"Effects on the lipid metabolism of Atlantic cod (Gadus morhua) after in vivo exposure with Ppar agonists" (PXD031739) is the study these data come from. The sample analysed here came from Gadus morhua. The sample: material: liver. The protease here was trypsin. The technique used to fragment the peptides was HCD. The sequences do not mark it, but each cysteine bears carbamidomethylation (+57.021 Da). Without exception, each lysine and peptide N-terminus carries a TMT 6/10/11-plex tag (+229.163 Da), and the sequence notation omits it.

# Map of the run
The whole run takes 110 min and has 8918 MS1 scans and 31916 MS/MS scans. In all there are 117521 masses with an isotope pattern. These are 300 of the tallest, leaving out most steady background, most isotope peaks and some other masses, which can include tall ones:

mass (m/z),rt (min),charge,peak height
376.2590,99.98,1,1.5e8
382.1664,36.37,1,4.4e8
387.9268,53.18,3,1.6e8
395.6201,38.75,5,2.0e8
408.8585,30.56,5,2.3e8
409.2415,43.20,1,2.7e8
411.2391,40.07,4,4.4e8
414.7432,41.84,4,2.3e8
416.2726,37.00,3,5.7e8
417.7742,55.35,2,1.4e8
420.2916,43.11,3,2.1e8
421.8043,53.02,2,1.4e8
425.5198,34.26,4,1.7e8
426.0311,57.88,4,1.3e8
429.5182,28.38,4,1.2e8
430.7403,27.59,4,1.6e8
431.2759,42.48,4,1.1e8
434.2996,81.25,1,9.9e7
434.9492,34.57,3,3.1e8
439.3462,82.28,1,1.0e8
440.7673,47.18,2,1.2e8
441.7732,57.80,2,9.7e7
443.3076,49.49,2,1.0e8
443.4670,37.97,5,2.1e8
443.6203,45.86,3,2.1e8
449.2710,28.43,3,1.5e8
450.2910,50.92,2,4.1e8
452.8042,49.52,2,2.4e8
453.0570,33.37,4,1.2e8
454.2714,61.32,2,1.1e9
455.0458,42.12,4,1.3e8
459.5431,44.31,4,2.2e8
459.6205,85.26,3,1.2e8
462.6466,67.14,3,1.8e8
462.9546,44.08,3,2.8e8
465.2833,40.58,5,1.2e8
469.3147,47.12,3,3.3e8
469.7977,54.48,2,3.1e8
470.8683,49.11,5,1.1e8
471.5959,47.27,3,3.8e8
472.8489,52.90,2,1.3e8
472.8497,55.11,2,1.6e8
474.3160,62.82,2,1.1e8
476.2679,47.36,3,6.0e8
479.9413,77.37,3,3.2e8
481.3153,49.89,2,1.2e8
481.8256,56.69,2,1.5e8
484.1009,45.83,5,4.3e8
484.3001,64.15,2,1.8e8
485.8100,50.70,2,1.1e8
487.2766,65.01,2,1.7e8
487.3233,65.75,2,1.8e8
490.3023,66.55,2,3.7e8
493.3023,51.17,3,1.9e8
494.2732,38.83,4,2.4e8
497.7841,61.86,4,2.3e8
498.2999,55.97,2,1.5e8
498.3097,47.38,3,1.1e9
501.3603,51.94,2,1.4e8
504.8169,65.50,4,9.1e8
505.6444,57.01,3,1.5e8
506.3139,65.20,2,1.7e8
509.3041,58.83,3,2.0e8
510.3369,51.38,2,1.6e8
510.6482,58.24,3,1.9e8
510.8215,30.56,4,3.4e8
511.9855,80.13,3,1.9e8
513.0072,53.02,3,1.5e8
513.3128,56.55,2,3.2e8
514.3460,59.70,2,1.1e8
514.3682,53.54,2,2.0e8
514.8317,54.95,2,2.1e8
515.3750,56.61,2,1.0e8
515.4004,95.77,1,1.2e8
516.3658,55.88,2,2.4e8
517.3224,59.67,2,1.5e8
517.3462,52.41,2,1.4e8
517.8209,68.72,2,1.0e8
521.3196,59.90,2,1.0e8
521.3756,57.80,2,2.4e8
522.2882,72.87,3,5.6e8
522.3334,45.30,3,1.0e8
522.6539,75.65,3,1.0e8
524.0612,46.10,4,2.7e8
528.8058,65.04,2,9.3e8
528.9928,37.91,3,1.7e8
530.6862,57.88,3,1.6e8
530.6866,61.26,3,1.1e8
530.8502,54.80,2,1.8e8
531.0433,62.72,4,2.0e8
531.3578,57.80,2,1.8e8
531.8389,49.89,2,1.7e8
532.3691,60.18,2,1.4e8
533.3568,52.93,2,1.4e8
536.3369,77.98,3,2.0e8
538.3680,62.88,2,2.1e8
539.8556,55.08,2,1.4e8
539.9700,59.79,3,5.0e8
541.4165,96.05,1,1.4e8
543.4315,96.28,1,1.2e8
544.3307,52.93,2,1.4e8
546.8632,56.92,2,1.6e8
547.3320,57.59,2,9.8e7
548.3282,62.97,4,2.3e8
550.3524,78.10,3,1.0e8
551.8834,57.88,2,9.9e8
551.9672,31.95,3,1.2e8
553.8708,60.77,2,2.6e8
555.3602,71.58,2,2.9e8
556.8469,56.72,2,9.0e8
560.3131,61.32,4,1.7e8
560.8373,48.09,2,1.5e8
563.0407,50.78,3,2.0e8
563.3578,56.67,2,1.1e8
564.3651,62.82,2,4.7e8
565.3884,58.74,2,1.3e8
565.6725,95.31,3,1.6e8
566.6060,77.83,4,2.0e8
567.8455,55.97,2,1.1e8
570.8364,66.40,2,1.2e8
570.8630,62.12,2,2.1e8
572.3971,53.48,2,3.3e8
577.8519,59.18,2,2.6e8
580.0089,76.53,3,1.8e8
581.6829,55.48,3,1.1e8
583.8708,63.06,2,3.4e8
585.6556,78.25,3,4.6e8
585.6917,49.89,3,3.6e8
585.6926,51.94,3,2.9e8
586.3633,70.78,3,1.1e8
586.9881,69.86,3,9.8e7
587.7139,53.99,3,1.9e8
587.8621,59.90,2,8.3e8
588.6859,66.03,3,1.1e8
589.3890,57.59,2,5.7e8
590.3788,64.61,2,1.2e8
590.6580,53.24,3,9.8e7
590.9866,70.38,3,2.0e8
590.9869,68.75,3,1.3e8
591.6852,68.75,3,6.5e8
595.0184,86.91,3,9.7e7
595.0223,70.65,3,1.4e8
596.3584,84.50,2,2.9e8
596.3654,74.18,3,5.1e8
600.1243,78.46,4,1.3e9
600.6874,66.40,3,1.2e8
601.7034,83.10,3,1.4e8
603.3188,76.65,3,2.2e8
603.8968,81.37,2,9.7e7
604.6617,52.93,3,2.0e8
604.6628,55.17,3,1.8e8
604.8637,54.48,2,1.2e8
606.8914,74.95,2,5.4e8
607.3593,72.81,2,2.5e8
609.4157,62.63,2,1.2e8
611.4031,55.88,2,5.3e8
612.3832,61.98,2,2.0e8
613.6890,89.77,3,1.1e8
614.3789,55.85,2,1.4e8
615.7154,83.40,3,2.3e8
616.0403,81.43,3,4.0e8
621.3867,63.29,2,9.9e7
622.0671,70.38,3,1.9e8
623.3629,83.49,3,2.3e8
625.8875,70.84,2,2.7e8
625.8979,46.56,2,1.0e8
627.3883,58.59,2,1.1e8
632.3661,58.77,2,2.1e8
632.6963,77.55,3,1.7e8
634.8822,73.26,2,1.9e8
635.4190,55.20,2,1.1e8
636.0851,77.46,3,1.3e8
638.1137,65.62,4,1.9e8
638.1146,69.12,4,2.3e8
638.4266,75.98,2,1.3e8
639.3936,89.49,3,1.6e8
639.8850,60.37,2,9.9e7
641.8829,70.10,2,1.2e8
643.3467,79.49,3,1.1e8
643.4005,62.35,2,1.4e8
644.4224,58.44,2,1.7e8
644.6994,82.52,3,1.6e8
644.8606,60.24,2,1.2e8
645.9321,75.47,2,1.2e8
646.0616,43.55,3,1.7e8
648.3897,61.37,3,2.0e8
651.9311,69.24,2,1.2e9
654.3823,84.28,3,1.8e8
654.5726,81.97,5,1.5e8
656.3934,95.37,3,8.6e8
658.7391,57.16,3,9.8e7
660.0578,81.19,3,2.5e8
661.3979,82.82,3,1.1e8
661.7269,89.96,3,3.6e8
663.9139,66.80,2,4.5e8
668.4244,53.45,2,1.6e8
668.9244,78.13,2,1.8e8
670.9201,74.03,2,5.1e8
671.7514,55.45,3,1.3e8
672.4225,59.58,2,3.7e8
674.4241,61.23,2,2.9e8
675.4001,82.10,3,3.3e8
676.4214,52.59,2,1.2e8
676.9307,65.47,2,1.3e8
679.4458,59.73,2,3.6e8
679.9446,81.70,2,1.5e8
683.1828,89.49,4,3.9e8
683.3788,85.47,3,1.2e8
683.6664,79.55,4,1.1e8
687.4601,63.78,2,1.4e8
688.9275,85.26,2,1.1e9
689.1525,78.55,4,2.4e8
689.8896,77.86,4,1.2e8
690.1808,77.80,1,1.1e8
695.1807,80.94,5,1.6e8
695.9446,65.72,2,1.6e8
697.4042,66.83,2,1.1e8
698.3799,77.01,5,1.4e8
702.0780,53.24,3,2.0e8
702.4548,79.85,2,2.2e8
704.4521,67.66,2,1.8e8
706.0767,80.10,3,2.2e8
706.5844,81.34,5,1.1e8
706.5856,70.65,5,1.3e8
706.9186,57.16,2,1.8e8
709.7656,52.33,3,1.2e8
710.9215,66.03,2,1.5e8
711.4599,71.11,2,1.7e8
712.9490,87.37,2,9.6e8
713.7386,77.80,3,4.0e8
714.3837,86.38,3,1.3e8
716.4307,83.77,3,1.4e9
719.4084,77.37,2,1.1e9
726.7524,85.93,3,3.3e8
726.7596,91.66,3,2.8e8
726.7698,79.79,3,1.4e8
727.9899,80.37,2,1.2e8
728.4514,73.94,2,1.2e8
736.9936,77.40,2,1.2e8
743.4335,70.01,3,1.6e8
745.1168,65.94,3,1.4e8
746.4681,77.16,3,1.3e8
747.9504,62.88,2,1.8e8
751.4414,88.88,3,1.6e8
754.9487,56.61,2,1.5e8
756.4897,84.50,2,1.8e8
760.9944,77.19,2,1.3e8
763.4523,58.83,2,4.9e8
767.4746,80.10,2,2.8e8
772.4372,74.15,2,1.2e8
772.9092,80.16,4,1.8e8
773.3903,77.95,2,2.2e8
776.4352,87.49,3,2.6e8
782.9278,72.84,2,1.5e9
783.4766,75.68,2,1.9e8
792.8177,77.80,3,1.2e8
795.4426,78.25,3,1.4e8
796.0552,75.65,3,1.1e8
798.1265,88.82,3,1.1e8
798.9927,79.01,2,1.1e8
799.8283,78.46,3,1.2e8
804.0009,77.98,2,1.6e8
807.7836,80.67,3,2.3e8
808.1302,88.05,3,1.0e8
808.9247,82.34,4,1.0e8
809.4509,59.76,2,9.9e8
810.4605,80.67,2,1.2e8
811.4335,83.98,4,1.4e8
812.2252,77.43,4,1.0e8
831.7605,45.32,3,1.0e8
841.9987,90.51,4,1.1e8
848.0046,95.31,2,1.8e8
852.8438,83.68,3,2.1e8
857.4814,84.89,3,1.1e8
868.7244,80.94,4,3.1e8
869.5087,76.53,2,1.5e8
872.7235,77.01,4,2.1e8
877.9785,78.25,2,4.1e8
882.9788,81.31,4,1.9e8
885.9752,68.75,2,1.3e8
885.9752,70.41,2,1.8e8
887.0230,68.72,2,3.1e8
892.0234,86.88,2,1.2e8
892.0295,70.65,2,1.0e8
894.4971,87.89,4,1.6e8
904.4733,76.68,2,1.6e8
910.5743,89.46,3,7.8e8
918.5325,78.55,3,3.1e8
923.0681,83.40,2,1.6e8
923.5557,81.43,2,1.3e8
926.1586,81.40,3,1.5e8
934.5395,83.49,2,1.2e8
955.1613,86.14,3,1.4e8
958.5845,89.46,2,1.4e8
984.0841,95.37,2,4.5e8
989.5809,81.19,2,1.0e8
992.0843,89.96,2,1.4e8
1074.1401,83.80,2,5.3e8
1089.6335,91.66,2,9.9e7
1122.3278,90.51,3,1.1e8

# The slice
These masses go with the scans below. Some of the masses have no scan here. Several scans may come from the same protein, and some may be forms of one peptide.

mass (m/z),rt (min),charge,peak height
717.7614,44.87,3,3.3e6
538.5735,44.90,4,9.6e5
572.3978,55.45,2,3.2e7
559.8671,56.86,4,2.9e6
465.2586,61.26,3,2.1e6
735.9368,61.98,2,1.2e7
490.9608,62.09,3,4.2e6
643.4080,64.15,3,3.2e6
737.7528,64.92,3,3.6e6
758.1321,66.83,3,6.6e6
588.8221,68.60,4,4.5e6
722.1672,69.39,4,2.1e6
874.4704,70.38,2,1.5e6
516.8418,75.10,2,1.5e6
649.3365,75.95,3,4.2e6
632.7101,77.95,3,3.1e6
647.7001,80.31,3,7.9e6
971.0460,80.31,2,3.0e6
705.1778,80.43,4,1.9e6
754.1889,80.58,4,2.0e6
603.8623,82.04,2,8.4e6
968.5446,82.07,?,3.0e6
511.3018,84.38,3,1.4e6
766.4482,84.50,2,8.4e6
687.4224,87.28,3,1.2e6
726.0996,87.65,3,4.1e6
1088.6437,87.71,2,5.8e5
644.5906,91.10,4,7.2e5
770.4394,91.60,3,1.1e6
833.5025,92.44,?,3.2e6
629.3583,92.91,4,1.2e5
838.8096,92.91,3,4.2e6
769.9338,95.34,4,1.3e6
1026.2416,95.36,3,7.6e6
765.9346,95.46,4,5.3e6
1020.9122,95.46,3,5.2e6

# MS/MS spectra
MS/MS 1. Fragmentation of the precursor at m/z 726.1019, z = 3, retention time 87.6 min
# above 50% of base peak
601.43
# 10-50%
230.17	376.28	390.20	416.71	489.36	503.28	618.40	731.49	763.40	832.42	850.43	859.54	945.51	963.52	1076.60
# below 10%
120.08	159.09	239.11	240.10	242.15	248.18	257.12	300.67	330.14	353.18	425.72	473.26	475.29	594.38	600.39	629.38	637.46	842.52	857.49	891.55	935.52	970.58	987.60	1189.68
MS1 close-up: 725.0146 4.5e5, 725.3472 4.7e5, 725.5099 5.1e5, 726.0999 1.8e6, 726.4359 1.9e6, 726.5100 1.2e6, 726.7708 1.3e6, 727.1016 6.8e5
Identified fragments:
376.28 → y1
489.36 → y2
618.40 → y3
731.49 → y4
859.54 → y5
987.60 → y6
390.20 → b1
503.28 → b2
763.40 → b4
850.43 → b5
963.52 → b6
1076.60 → b7
1189.68 → b8
600.39 → y3-H2O
842.52 → y5-NH3
970.58 → y6-NH3
832.42 → b5-H2O
945.51 → b6-H2O
475.29 → a2
935.52 → a6
242.15 → internal LQ
257.12 → internal QQ
230.17 → cleaved tag
Interpretation: CLPYSLLLQQLELK (99%)

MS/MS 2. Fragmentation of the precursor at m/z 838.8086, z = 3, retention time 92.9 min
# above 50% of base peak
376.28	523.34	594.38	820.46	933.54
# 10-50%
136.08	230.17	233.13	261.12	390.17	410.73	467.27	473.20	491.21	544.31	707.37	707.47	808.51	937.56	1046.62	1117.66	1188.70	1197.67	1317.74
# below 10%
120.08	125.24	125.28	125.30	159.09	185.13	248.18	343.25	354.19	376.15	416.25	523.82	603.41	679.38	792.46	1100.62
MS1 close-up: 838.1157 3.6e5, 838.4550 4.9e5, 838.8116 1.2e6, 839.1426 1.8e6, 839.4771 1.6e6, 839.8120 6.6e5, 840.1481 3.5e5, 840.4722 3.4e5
Identified fragments:
376.28 → y1
523.34 → y2
594.38 → y3
707.47 → y4
808.51 → y5
937.56 → y6
1100.62 → y7
1197.67 → y8
416.25 → b1
544.31 → b2
707.37 → b3
820.46 → b4
933.54 → b5
1046.62 → b6
1117.66 → b7
1188.70 → b8
1317.74 → b9
679.38 → a3
792.46 → a4
185.13 → internal LA
233.13 → internal PY-CO
261.12 → internal PY
390.17 → internal EPY
491.21 → internal PYET
120.08 → F immonium
136.08 → Y immonium
159.09 → W immonium
230.17 → cleaved tag
Interpretation: WQYLLLAAEPYETIAFK (99%)

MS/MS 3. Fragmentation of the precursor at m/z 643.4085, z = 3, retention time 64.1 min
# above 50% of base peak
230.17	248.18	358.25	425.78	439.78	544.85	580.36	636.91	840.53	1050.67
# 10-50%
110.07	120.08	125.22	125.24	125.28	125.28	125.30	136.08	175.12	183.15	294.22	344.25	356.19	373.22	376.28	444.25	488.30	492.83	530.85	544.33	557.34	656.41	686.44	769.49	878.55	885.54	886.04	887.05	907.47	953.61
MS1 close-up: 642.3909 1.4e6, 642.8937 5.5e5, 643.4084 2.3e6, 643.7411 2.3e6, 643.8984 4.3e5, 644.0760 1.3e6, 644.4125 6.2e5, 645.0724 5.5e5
Identified fragments:
175.12 → y1
373.22 → y3
444.25 → y4
557.34 → y5
656.41 → y6
769.49 → y7
840.53 → y8
953.61 → y9
1050.67 → y10
294.22 → b1²⁺
358.25 → b2²⁺
878.55 → b3
439.78 → b3²⁺
488.30 → b4²⁺
544.85 → b5²⁺
580.36 → b6²⁺
636.91 → b7²⁺
686.44 → b8²⁺
356.19 → y3-NH3
136.08 → Y immonium
230.17 → cleaved tag
Interpretation: KQYPIALVLAPTR (99%)

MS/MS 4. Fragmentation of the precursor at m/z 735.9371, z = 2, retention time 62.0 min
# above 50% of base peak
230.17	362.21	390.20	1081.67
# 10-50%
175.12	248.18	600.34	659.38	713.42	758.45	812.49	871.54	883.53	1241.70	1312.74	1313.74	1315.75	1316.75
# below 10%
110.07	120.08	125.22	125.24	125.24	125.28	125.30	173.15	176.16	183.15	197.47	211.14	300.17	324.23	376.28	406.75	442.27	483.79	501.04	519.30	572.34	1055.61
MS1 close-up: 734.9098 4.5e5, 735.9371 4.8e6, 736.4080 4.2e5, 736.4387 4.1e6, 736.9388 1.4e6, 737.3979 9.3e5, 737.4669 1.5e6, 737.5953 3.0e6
Identified fragments:
175.12 → y1
659.38 → y7
758.45 → y8
871.54 → y9
1081.67 → y11
390.20 → b1
600.34 → b3
713.42 → b4
812.49 → b5
883.53 → b6
1055.61 → b8
300.17 → y3-NH3
362.21 → a1
572.34 → a3
183.15 → internal PI-CO
211.14 → internal PI
324.23 → internal PIL
230.17 → cleaved tag
Interpretation: CPILVATAVAAR (99%)

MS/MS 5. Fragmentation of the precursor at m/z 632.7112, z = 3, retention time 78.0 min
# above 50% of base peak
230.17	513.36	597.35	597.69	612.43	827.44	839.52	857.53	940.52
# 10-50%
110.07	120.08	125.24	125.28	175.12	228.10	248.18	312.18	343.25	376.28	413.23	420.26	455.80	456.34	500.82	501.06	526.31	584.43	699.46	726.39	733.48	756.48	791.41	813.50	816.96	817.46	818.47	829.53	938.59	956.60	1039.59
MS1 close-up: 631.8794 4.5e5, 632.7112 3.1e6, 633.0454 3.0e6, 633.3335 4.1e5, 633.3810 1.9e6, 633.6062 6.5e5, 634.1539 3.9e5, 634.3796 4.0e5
Identified fragments:
175.12 → y1
312.18 → y2
413.23 → y3
526.31 → y4
597.35 → y5
726.39 → y6
827.44 → y7
940.52 → y8
1039.59 → y9
343.25 → b1
456.34 → b2
513.36 → b3
612.43 → b4
699.46 → b5
756.48 → b6
857.53 → b7
956.60 → b8
839.52 → b7-H2O
938.59 → b8-H2O
584.43 → a4
829.53 → a7
110.07 → H immonium
230.17 → cleaved tag
Interpretation: LLGVSGTVLTEALTHR (99%)

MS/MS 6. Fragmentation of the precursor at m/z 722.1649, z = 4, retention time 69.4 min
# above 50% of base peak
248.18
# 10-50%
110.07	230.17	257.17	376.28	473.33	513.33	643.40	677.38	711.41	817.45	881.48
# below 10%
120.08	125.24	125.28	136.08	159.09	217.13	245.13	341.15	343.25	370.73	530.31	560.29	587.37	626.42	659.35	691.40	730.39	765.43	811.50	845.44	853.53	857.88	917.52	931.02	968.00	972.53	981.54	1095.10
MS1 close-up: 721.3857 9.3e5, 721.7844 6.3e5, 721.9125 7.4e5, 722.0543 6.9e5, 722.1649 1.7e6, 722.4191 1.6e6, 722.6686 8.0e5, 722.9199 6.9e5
Identified fragments:
376.28 → y1
513.33 → y2
257.17 → y2²⁺
626.42 → y3
811.50 → y5
343.25 → b1
691.40 → b5
711.41 → b9²⁺
817.45 → b11²⁺
881.48 → b12²⁺
931.02 → b13²⁺
981.54 → b14²⁺
1095.10 → b16²⁺
972.53 → b14-H2O²⁺
217.13 → internal PF-CO
245.13 → internal PF
341.15 → internal PDQ
110.07 → H immonium
120.08 → F immonium
230.17 → cleaved tag
Interpretation: IGFSGPFEKPDQVTLNAIHK (99%)

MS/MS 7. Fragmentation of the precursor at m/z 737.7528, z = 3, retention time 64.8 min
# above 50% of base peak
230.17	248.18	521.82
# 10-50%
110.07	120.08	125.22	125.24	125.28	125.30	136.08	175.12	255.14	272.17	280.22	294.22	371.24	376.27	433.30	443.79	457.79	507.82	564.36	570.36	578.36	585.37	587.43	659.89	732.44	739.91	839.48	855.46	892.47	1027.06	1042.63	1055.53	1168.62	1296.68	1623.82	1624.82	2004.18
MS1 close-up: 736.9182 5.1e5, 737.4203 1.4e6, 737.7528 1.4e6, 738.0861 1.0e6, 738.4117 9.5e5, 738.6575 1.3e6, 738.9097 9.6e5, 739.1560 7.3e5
Identified fragments:
175.12 → y1
272.17 → y2
371.24 → y3
585.37 → y5
732.44 → y6
892.47 → y7
1055.53 → y8
1168.62 → y9
1296.68 → y10
1623.82 → y13
587.43 → b1
294.22 → b1²⁺
457.79 → b4²⁺
1042.63 → b5
521.82 → b5²⁺
578.36 → b6²⁺
659.89 → b7²⁺
739.91 → b8²⁺
255.14 → y2-NH3
120.08 → F immonium
136.08 → Y immonium
230.17 → cleaved tag
1624.82 → y13+i
Interpretation: KPTEQIYCFTLVPR picked at isotope +1 (99%)

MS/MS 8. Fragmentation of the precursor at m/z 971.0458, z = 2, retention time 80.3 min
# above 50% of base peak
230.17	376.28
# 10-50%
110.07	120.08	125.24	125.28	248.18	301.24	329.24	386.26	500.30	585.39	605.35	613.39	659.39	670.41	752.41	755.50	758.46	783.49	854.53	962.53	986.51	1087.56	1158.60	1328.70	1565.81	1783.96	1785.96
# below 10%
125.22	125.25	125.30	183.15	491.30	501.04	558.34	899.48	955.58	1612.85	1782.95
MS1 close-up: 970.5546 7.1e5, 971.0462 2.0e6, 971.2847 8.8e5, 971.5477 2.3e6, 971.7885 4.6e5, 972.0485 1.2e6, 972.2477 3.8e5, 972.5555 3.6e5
Identified fragments:
376.28 → y1
491.30 → y2
605.35 → y3
752.41 → y4
899.48 → y5
986.51 → y6
1087.56 → y7
1158.60 → y8
1328.70 → y10
1612.85 → y13
329.24 → b1
386.26 → b2
500.30 → b3
613.39 → b4
670.41 → b5
783.49 → b6
854.53 → b7
955.58 → b8
1565.81 → b13
301.24 → a1
585.39 → a4
755.50 → a6
962.53 → p-NH3²⁺
120.08 → F immonium
230.17 → cleaved tag
Interpretation: VGNLGLATSFFNDK (99%)

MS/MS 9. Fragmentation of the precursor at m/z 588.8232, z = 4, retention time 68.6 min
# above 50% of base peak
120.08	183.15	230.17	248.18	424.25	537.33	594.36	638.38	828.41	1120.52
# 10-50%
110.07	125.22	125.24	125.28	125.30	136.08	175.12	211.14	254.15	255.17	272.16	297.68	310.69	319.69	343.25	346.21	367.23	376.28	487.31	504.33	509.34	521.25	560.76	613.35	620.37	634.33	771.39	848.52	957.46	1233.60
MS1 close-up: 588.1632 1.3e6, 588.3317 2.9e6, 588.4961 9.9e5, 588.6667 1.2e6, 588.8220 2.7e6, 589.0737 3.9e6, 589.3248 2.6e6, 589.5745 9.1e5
Identified fragments:
175.12 → y1
521.25 → y4
634.33 → y5
771.39 → y6
828.41 → y7
957.46 → y8
1120.52 → y9
560.76 → y9²⁺
1233.60 → y10
367.23 → b1
424.25 → b2
537.33 → b3
638.38 → b4
319.69 → b4²⁺
848.52 → b6
620.37 → b4-H2O
310.69 → b4-H2O²⁺
509.34 → a3
183.15 → internal PL-CO
211.14 → internal PL
254.15 → internal GLT-H2O
272.16 → internal GLT
110.07 → H immonium
136.08 → Y immonium
230.17 → cleaved tag
Interpretation: HGLTPLLSAIYEGHLSCVR (99%)

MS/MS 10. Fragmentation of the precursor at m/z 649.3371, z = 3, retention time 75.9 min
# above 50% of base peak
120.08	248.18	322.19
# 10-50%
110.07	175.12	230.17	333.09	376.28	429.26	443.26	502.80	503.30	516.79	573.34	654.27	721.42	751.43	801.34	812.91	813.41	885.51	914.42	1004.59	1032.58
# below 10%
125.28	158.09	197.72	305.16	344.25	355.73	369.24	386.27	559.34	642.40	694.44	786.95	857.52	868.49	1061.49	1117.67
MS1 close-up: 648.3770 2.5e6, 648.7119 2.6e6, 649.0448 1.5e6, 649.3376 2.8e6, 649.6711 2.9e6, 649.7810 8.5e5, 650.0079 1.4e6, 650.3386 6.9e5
Identified fragments:
175.12 → y1
322.19 → y2
654.27 → y5
801.34 → y6
914.42 → y7
1061.49 → y8
386.27 → b1
885.51 → b6
443.26 → b6²⁺
1032.58 → b7
516.79 → b7²⁺
573.34 → b8²⁺
812.91 → b12²⁺
158.09 → y1-NH3
305.16 → y2-NH3
721.42 → b5-NH3
868.49 → b6-NH3
857.52 → a6
1004.59 → a7
333.09 → internal CGD
120.08 → F immonium
230.17 → cleaved tag
813.41 → b12²⁺+i
Interpretation: RPPSAFFIFCGDFR (99%)

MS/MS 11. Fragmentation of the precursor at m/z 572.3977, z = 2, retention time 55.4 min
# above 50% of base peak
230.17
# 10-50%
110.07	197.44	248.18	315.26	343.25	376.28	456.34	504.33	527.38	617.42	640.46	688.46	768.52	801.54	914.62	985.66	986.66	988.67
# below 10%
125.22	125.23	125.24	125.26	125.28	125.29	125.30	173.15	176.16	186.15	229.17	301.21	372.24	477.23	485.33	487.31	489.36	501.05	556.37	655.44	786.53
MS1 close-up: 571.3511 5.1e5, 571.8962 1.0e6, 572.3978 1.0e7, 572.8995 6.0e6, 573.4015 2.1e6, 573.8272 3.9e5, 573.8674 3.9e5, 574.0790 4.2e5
Identified fragments:
376.28 → y1
489.36 → y2
801.54 → y6
343.25 → b1
485.33 → b3
655.44 → b5
768.52 → b6
315.26 → a1
230.17 → cleaved tag
Interpretation: LAALGLK (50%) / LLAGALK (20%)
More than one sequence is compatible with the scan.

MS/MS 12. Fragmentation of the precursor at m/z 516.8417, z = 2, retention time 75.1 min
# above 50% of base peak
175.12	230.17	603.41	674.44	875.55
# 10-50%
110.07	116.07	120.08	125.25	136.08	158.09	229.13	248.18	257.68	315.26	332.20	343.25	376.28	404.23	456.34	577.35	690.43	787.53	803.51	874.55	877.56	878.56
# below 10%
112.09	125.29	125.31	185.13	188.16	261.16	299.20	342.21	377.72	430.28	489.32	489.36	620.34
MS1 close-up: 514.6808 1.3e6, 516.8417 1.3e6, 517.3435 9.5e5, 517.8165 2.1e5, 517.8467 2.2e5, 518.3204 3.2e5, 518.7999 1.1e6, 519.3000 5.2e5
Identified fragments:
175.12 → y1
430.28 → y4
577.35 → y5
690.43 → y6
343.25 → b1
456.34 → b2
603.41 → b3
674.44 → b4
787.53 → b5
158.09 → y1-NH3
229.13 → y2-NH3
342.21 → y3-NH3
315.26 → a1
185.13 → internal AL
261.16 → internal LF
332.20 → internal LFA
112.09 → R-NH3 immonium
120.08 → F immonium
230.17 → cleaved tag
Interpretation: ILFALAR (99%)

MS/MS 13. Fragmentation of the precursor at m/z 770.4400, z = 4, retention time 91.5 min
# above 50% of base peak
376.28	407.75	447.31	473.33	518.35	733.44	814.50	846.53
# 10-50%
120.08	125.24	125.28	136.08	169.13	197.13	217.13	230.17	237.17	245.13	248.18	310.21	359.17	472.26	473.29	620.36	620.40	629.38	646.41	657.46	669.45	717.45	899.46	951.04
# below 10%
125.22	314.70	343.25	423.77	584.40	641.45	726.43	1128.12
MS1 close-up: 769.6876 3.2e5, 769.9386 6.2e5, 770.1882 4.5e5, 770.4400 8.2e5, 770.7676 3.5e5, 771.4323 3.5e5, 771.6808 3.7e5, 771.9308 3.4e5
Identified fragments:
376.28 → y1
447.31 → y2
518.35 → y3
646.41 → y4
473.29 → b3
620.36 → b4
733.44 → b5
846.53 → b6
629.38 → y4-NH3
169.13 → internal PV-CO
197.13 → internal PV
310.21 → internal LPV
120.08 → F immonium
230.17 → cleaved tag
Interpretation: TAAFLLPVLSQIFM(ox)EGPGEALQAAK picked at isotope +2 (65%) / TAAFLLPVLSQIFMEGP(ox)GEALQAAK picked at isotope +2 (25%)
Positional isomers that this scan does not fully resolve.

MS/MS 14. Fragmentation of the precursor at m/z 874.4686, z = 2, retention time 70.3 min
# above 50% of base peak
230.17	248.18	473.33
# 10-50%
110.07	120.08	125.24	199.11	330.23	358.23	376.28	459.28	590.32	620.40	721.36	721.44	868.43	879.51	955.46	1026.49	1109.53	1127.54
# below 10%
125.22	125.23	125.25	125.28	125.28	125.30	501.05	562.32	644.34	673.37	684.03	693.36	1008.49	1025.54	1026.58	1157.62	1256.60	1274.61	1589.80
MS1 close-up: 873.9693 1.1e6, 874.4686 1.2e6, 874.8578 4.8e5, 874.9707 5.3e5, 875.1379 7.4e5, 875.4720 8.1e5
Identified fragments:
376.28 → y1
473.33 → y2
620.40 → y3
721.44 → y4
879.51 → y6
1026.58 → y7
1157.62 → y8
358.23 → b1
459.28 → b2
590.32 → b3
721.36 → b4
868.43 → b5
955.46 → b6
1026.49 → b7
1127.54 → b8
1274.61 → b9
1008.49 → b7-H2O
1109.53 → b8-H2O
1256.60 → b9-H2O
330.23 → a1
562.32 → a3
693.36 → a4
120.08 → F immonium
230.17 → cleaved tag
Interpretation: QTMMFSATFPK picked at isotope +1 (99%)

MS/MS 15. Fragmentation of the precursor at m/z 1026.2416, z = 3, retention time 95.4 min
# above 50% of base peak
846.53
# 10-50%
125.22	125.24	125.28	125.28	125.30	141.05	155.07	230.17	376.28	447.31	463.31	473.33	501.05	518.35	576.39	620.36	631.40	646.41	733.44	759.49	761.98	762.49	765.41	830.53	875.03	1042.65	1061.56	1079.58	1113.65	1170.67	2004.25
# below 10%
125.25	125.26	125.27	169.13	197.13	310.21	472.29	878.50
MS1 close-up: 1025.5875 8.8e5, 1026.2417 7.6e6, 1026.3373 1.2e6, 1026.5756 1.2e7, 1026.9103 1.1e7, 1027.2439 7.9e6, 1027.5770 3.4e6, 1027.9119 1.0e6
Identified fragments:
376.28 → y1
447.31 → y2
518.35 → y3
646.41 → y4
759.49 → y5
830.53 → y6
1113.65 → y9
1170.67 → y10
620.36 → b4
733.44 → b5
846.53 → b6
1042.65 → b8
169.13 → internal PV-CO
197.13 → internal PV
310.21 → internal LPV
230.17 → cleaved tag
Interpretation: TAAFLLPVLSQIFM(ox)EGPGEALQAAK (99%)

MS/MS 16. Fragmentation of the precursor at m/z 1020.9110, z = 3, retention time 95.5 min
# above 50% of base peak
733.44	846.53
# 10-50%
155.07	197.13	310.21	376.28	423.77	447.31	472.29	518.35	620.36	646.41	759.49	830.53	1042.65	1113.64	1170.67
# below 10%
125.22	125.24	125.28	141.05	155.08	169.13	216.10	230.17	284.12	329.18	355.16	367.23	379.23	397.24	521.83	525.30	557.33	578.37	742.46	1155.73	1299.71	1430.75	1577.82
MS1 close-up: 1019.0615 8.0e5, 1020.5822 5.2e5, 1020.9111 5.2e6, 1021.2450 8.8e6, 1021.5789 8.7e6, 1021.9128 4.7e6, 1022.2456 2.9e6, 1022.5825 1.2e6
Relative to scan 15, this peptide measures about 15.99 Da lighter. Shared peaks include scan 15's y1, y2, y3, y4, y5, y6, y9 and y10.
Identified fragments:
376.28 → y1
447.31 → y2
518.35 → y3
646.41 → y4
759.49 → y5
830.53 → y6
1113.64 → y9
557.33 → y9²⁺
1170.67 → y10
1299.71 → y11
1430.75 → y12
1577.82 → y13
620.36 → b4
733.44 → b5
846.53 → b6
1042.65 → b8
1155.73 → b9
155.08 → internal GP
169.13 → internal PV-CO
197.13 → internal PV
216.10 → internal SQ
284.12 → internal EGP
310.21 → internal LPV
329.18 → internal LSQ
355.16 → internal PGEA
397.24 → internal PVLS
525.30 → internal PVLSQ
230.17 → cleaved tag
Interpretation: TAAFLLPVLSQIFMEGPGEALQAAK (99%)

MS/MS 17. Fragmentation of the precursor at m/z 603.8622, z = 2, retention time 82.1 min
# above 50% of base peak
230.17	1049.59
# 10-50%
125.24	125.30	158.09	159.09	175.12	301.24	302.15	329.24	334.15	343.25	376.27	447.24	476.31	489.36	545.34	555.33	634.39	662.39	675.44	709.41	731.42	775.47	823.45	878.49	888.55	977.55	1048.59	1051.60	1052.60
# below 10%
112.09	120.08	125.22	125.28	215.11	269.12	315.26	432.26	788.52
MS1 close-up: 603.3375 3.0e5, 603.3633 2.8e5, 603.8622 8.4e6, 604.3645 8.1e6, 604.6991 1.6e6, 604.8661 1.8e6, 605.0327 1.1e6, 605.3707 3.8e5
Identified fragments:
175.12 → y1
432.26 → y4
545.34 → y5
731.42 → y6
878.49 → y7
329.24 → b1
476.31 → b2
662.39 → b3
775.47 → b4
888.55 → b5
158.09 → y1-NH3
215.11 → y2-NH3
302.15 → y3-NH3
301.24 → a1
634.39 → a3
334.15 → internal FW
447.24 → internal FWL
112.09 → R-NH3 immonium
120.08 → F immonium
159.09 → W immonium
230.17 → cleaved tag
Interpretation: VFWLLSGR (99%)
Probably co-isolated: IPDPGNVTLWLK (3+), giving y1 376.27, y2 489.36, b3 555.33, y3 675.44, b5 709.41, y4 788.52, b6 823.45

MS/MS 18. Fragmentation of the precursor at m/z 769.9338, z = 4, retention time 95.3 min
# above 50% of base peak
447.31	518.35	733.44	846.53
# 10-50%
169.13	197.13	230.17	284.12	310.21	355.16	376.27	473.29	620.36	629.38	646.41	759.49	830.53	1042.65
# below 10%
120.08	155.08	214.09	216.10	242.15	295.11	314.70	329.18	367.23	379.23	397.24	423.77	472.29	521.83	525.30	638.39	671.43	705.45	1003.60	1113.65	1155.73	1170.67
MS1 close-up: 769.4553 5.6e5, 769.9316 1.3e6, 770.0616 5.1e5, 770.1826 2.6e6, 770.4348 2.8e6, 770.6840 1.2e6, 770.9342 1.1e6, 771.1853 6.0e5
Same neutral mass as scan 15, at another charge and at about the same time. Recurring here: scan 15's y1, y2, y3, y4, y5, y6, y9 and y10.
Identified fragments:
376.27 → y1
447.31 → y2
518.35 → y3
646.41 → y4
759.49 → y5
830.53 → y6
1113.65 → y9
1170.67 → y10
473.29 → b3
620.36 → b4
733.44 → b5
846.53 → b6
1042.65 → b8
1155.73 → b9
629.38 → y4-NH3
705.45 → a5
155.08 → internal GP
169.13 → internal PV-CO
197.13 → internal PV
216.10 → internal SQ
242.15 → internal QI
284.12 → internal EGP
295.11 → internal FM(ox)
310.21 → internal LPV
329.18 → internal LSQ
355.16 → internal PGEA
397.24 → internal PVLS
525.30 → internal PVLSQ
638.39 → internal PVLSQI
120.08 → F immonium
230.17 → cleaved tag
Interpretation: TAAFLLPVLSQIFM(ox)EGPGEALQAAK (99%)

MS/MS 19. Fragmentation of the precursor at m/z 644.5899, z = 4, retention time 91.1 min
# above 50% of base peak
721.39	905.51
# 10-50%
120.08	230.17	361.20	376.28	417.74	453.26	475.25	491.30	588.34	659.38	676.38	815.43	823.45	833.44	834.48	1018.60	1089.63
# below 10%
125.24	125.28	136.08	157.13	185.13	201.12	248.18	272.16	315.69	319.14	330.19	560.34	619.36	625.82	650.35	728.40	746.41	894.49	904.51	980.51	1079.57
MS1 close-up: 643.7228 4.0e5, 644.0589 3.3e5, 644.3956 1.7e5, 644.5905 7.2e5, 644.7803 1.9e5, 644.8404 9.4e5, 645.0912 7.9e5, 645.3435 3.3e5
Identified fragments:
376.28 → y1
491.30 → y2
619.36 → y3
676.38 → y4
823.45 → y5
894.49 → y6
475.25 → b2
588.34 → b3
659.38 → b4
746.41 → b5
833.44 → b6
980.51 → b7
1079.57 → b8
728.40 → b5-H2O
815.43 → b6-H2O
560.34 → a3
272.16 → internal LAS
319.14 → internal NGF
120.08 → F immonium
230.17 → cleaved tag
Interpretation: MNLASSFVNGFVNAAFGQDK (99%)

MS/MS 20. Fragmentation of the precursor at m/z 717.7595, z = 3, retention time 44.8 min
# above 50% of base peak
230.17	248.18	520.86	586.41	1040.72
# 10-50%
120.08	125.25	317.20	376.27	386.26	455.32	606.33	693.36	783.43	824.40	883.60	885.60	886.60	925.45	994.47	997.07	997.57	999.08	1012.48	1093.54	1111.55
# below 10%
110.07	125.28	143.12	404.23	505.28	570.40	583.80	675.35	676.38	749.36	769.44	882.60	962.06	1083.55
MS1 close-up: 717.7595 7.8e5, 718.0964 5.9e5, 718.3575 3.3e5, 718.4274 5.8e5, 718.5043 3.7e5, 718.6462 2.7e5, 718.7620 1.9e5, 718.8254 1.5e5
Identified fragments:
376.27 → y1
586.41 → y3
1040.72 → y5
520.86 → y5²⁺
570.40 → y6²⁺
317.20 → b1
404.23 → b2
505.28 → b3
606.33 → b4
693.36 → b5
824.40 → b6
925.45 → b7
1012.48 → b8
1111.55 → b9
783.43 → b11²⁺
675.35 → b5-H2O
994.47 → b8-H2O
1093.54 → b9-H2O
1083.55 → a9
455.32 → internal PK
230.17 → cleaved tag
Interpretation: SSTTSMTSVPKPLK (99%)

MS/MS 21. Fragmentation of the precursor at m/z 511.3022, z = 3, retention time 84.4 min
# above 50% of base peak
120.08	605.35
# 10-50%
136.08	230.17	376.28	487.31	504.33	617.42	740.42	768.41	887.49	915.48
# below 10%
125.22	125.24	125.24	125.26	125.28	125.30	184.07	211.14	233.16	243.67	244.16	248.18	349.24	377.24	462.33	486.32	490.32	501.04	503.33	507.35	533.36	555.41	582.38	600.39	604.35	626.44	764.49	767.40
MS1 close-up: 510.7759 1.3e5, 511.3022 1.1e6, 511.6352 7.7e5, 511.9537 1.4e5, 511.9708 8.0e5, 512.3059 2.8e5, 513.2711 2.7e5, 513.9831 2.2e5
Identified fragments:
376.28 → y1
504.33 → y2
617.42 → y3
764.49 → y4
377.24 → b1
490.32 → b2
605.35 → b3
768.41 → b4
915.48 → b5
486.32 → y2-H2O
487.31 → y2-NH3
244.16 → y2-NH3²⁺
600.39 → y3-NH3
349.24 → a1
462.33 → a2
740.42 → a4
887.49 → a5
120.08 → F immonium
136.08 → Y immonium
230.17 → cleaved tag
Interpretation: FLDYFLQK (99%)

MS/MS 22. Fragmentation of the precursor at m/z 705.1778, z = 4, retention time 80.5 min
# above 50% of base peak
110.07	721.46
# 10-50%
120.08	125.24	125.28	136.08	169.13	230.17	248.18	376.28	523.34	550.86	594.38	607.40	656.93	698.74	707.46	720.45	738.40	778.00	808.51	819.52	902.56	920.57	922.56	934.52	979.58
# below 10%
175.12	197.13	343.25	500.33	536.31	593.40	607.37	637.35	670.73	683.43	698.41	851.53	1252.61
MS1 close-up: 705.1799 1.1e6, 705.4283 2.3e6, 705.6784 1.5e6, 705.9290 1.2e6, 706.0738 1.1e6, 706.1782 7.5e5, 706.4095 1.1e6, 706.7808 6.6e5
Identified fragments:
376.28 → y1
523.34 → y2
594.38 → y3
707.46 → y4
808.51 → y5
922.56 → y6
979.58 → y7
343.25 → b1
500.33 → b5²⁺
550.86 → b6²⁺
607.40 → b7²⁺
656.93 → b8²⁺
721.46 → b9²⁺
778.00 → b10²⁺
851.53 → b11²⁺
670.73 → b14³⁺
110.07 → H immonium
120.08 → F immonium
230.17 → cleaved tag
Interpretation: LKEGLTIVELFHGNTLAFK (99%)
Probably co-isolated: LYTLVTYVPVTTCK (3+), giving y2 536.31, b3 607.37, y3 637.35, b4 720.45, y4 738.40, b5 819.52, b6 920.57, y6 934.52

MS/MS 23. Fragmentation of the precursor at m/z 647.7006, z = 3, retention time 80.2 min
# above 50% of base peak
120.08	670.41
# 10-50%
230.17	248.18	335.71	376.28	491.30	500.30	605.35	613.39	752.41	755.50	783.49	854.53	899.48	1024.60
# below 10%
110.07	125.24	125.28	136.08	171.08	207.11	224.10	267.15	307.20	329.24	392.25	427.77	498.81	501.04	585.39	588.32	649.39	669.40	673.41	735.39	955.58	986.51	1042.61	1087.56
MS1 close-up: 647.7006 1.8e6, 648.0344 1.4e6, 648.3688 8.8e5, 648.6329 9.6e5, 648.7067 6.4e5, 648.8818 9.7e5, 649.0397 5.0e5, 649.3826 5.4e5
The same neutral mass as scan 8, in a different charge state and at about the same time. Recurring here: that scan's b8, y1, y2, y3, y4, y5, y6 and y7.
Identified fragments:
376.28 → y1
491.30 → y2
605.35 → y3
752.41 → y4
899.48 → y5
986.51 → y6
1087.56 → y7
329.24 → b1
500.30 → b3
613.39 → b4
670.41 → b5
783.49 → b6
854.53 → b7
955.58 → b8
1042.61 → b9
588.32 → y3-NH3
735.39 → y4-NH3
1024.60 → b9-H2O
585.39 → a4
755.50 → a6
120.08 → F immonium
230.17 → cleaved tag
Interpretation: VGNLGLATSFFNDK (99%)

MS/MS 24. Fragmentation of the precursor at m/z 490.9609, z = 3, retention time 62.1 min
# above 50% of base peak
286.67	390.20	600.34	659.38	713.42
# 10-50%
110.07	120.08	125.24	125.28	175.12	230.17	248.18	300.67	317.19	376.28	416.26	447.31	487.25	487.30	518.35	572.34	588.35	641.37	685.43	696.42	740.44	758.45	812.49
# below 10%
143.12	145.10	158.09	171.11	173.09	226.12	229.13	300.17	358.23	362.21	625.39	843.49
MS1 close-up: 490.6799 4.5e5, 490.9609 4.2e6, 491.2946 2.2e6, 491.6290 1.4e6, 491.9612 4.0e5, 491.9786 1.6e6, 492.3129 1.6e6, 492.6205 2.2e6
The same neutral mass as scan 4, at another charge and at about the same time. The peaks in common include that scan's b1, b3, b4, b5, y1, y7 and y8.
Identified fragments:
175.12 → y1
317.19 → y3
416.26 → y4
487.30 → y5
588.35 → y6
659.38 → y7
758.45 → y8
390.20 → b1
487.25 → b2
600.34 → b3
713.42 → b4
812.49 → b5
158.09 → y1-NH3
229.13 → y2-NH3
300.17 → y3-NH3
641.37 → y7-H2O
740.44 → y8-H2O
362.21 → a1
572.34 → a3
685.43 → a4
143.12 → internal VA-CO
145.10 → internal AT-CO
171.11 → internal VA
173.09 → internal AT
230.17 → cleaved tag
Interpretation: CPILVATAVAAR (99%)

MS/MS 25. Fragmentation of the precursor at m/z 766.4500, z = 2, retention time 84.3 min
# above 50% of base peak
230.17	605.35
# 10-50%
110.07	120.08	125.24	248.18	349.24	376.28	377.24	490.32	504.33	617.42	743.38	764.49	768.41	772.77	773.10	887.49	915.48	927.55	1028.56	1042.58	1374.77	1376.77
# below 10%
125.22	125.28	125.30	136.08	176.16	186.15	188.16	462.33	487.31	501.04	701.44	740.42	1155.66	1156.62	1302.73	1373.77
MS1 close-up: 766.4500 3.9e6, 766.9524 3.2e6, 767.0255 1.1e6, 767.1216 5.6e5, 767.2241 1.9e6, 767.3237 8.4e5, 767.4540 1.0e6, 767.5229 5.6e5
The same neutral mass as scan 21, at another charge and at about the same time. Recurring here: scan 21's b2, b3, b4, b5, y1, y2, y3 and y4.
Identified fragments:
376.28 → y1
504.33 → y2
617.42 → y3
764.49 → y4
927.55 → y5
1042.58 → y6
1155.66 → y7
377.24 → b1
490.32 → b2
605.35 → b3
768.41 → b4
915.48 → b5
1028.56 → b6
1156.62 → b7
487.31 → y2-NH3
349.24 → a1
462.33 → a2
740.42 → a4
887.49 → a5
120.08 → F immonium
136.08 → Y immonium
230.17 → cleaved tag
Interpretation: FLDYFLQK (99%)

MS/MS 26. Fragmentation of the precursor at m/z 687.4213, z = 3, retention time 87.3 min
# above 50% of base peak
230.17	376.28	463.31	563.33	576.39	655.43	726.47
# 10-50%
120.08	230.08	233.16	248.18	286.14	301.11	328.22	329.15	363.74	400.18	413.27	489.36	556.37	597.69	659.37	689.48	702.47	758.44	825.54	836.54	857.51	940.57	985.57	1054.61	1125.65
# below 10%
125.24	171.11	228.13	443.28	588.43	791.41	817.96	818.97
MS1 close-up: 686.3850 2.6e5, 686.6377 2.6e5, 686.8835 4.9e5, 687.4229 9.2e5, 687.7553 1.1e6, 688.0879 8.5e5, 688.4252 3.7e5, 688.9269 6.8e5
Identified fragments:
376.28 → y1
463.31 → y2
576.39 → y3
689.48 → y4
836.54 → y5
443.28 → b2
556.37 → b3
655.43 → b4
726.47 → b5
825.54 → b6
940.57 → b7
1054.61 → b8
1125.65 → b9
857.51 → y14-H2O²⁺
171.11 → internal VA
228.13 → internal NL
230.08 → internal DN
286.14 → internal AVD
301.11 → internal DNA
329.15 → internal VDN
400.18 → internal AVDN
120.08 → F immonium
230.17 → cleaved tag
Interpretation: VNLVAVDNAVFLLSK (99%)

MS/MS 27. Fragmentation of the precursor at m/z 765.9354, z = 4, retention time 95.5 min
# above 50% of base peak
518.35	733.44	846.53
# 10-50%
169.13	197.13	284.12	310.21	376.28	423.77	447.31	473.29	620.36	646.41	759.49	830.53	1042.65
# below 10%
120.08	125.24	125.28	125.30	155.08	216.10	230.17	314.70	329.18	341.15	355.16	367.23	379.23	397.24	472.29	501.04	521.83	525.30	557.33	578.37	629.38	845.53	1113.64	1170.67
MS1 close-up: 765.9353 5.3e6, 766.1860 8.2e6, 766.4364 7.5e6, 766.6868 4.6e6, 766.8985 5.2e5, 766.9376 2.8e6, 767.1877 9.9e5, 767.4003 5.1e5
The same neutral mass as scan 16, in a different charge state and at about the same time. Recurring here: scan 16's y2, y3, y4, y5, y6, y9, y9²⁺ and y10.
Identified fragments:
376.28 → y1
447.31 → y2
518.35 → y3
646.41 → y4
759.49 → y5
830.53 → y6
1113.64 → y9
557.33 → y9²⁺
1170.67 → y10
473.29 → b3
620.36 → b4
733.44 → b5
846.53 → b6
1042.65 → b8
629.38 → y4-NH3
155.08 → internal GP
169.13 → internal PV-CO
197.13 → internal PV
216.10 → internal SQ
284.12 → internal EGP
310.21 → internal LPV
329.18 → internal LSQ
341.15 → internal EGPG
355.16 → internal PGEA
397.24 → internal PVLS
525.30 → internal PVLSQ
120.08 → F immonium
230.17 → cleaved tag
Interpretation: TAAFLLPVLSQIFMEGPGEALQAAK (99%)

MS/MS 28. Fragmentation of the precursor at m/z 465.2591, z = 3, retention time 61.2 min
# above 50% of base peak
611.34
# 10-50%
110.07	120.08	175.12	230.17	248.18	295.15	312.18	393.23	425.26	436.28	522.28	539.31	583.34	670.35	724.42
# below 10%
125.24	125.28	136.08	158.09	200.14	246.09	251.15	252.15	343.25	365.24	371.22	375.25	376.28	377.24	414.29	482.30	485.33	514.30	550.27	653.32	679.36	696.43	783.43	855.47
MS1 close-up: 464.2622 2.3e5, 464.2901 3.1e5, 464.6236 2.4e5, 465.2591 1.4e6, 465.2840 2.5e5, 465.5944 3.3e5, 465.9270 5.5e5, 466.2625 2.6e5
Identified fragments:
175.12 → y1
312.18 → y2
425.26 → y3
539.31 → y4
670.35 → y5
783.43 → y6
393.23 → b1
611.34 → b3
724.42 → b4
855.47 → b5
158.09 → y1-NH3
295.15 → y2-NH3
522.28 → y4-NH3
653.32 → y5-NH3
365.24 → a1
436.28 → a2
583.34 → a3
696.43 → a4
246.09 → internal MN
251.15 → internal LH
110.07 → H immonium
120.08 → F immonium
136.08 → Y immonium
230.17 → cleaved tag
Interpretation: YAFLMNLHR (99%)

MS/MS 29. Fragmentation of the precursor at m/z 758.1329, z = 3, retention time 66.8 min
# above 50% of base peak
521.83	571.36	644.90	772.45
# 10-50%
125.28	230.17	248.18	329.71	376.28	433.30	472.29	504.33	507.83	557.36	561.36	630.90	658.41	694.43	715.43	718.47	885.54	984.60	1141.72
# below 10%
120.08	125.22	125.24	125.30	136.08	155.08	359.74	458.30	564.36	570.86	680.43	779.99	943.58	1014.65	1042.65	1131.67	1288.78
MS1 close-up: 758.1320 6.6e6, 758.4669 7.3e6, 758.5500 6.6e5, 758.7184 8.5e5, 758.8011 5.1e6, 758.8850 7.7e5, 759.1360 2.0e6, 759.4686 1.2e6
Identified fragments: no assignments
Interpretation: no confident match

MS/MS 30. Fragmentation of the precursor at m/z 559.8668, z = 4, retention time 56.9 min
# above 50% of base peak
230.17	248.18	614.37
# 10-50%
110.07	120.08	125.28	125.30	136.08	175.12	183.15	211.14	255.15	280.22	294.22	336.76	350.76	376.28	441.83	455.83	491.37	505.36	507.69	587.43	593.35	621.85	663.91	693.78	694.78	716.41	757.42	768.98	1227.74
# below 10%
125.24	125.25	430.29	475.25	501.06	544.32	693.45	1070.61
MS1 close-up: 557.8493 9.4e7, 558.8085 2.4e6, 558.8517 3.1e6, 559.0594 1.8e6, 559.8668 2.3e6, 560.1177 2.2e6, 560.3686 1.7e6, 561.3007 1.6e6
Identified fragments:
175.12 → y1
716.41 → y6
1227.74 → y9
614.37 → y9²⁺
663.91 → y10²⁺
768.98 → y12²⁺
587.43 → b1
294.22 → b1²⁺
350.76 → b2²⁺
455.83 → b4²⁺
505.36 → b5²⁺
507.69 → b8³⁺
255.15 → y2-NH3
120.08 → F immonium
230.17 → cleaved tag
Interpretation: KIPLVPGKPVTFPR (90%)

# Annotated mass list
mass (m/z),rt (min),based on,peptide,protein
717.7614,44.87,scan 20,SSTTSMTSVPKPLK,PSMD2
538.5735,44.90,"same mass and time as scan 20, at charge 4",SSTTSMTSVPKPLK,PSMD2
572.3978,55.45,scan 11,LAALGLK (uncertain),"PGAM5, if the peptide is right"
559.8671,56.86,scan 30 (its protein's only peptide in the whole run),KIPLVPGKPVTFPR,Protein-glucosylgalactosylhydroxylysine glucosidase (A0A8C5FN89) (rests on one peptide)
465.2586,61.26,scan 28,YAFLMNLHR,MYO1C
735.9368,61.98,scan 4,CPILVATAVAAR,RNA helicase (A0A8C5CHR9)
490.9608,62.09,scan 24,CPILVATAVAAR,RNA helicase (A0A8C5CHR9)
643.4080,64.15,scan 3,KQYPIALVLAPTR,RNA helicase (A0A8C5CHR9)
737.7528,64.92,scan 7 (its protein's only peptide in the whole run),KPTEQIYCFTLVPR picked at isotope +1,arylamine N-acetyltransferase (A0A8C4ZU62) (rests on one peptide)
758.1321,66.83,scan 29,unassigned,-
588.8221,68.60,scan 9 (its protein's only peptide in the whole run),HGLTPLLSAIYEGHLSCVR,MTPN (rests on one peptide)
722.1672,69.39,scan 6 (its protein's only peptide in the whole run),IGFSGPFEKPDQVTLNAIHK,arylamine N-acetyltransferase (A0A8C4ZU62) (rests on one peptide)
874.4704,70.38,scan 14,QTMMFSATFPK picked at isotope +1,RNA helicase (A0A8C5CHR9)
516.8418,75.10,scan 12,ILFALAR,pxmp4
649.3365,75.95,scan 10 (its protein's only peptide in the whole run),RPPSAFFIFCGDFR,High mobility group box 1 (A0A8C5FTZ2) (rests on one peptide)
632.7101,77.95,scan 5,LLGVSGTVLTEALTHR,MYO1C
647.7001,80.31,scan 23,VGNLGLATSFFNDK,RNA helicase (A0A8C5CHR9)
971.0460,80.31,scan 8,VGNLGLATSFFNDK,RNA helicase (A0A8C5CHR9)
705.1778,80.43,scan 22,LKEGLTIVELFHGNTLAFK,thnsl2
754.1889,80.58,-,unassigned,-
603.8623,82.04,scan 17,VFWLLSGR,thnsl2
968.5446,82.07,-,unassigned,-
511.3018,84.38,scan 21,FLDYFLQK,thnsl2
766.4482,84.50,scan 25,FLDYFLQK,thnsl2
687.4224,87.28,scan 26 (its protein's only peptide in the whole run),VNLVAVDNAVFLLSK,"Complement component c3b, tandem duplicate 1 (A0A8C4ZBK7) (rests on one peptide)"
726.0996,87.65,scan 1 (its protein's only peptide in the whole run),CLPYSLLLQQLELK,cops7a (rests on one peptide)
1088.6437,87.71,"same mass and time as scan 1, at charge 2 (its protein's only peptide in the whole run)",CLPYSLLLQQLELK,cops7a (rests on one peptide)
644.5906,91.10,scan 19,MNLASSFVNGFVNAAFGQDK,PSMD2
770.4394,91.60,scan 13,TAAFLLPVLSQIFM(ox)EGPGEALQAAK picked at isotope +2 (site uncertain),RNA helicase (A0A8C5CHR9)
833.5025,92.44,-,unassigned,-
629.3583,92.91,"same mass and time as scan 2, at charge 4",WQYLLLAAEPYETIAFK,sf3a2
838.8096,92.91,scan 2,WQYLLLAAEPYETIAFK,sf3a2
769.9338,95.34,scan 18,TAAFLLPVLSQIFM(ox)EGPGEALQAAK,RNA helicase (A0A8C5CHR9)
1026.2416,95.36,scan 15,TAAFLLPVLSQIFM(ox)EGPGEALQAAK,RNA helicase (A0A8C5CHR9)
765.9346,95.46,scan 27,TAAFLLPVLSQIFMEGPGEALQAAK,RNA helicase (A0A8C5CHR9)
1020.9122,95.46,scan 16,TAAFLLPVLSQIFMEGPGEALQAAK,RNA helicase (A0A8C5CHR9)

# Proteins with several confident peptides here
- Scans 3, 4, 8, 13, 14, 15, 16, 18, 23, 24 and 27: 5 peptides of RNA helicase (A0A8C5CHR9). These scans cover residues 275-299, 311-323, 424-434, 539-550 and 582-595 of its 768 residues.
- Scans 5 and 28: 2 peptides of Myosin Ic, paralog b (MYO1C, A0A8C5FXA3). These scans cover residues 341-356 and 811-819 of its 1060 residues.
- Scans 6 and 7: 2 peptides of arylamine N-acetyltransferase (LOC115558426, A0A8C4ZU62). These scans cover residues 16-35 and 190-203 of its 296 residues.
- Scans 17, 21, 22 and 25: 3 peptides of Threonine synthase-like 2 (thnsl2, A0A8C4ZCQ6). These scans cover residues 95-113, 123-130 and 328-335 of its 498 residues.
- Scans 19 and 20: 2 peptides of 26S proteasome non-ATPase regulatory subunit 2 (PSMD2, A0A8C4ZDN7). These scans cover residues 80-93 and 366-385 of its 904 residues.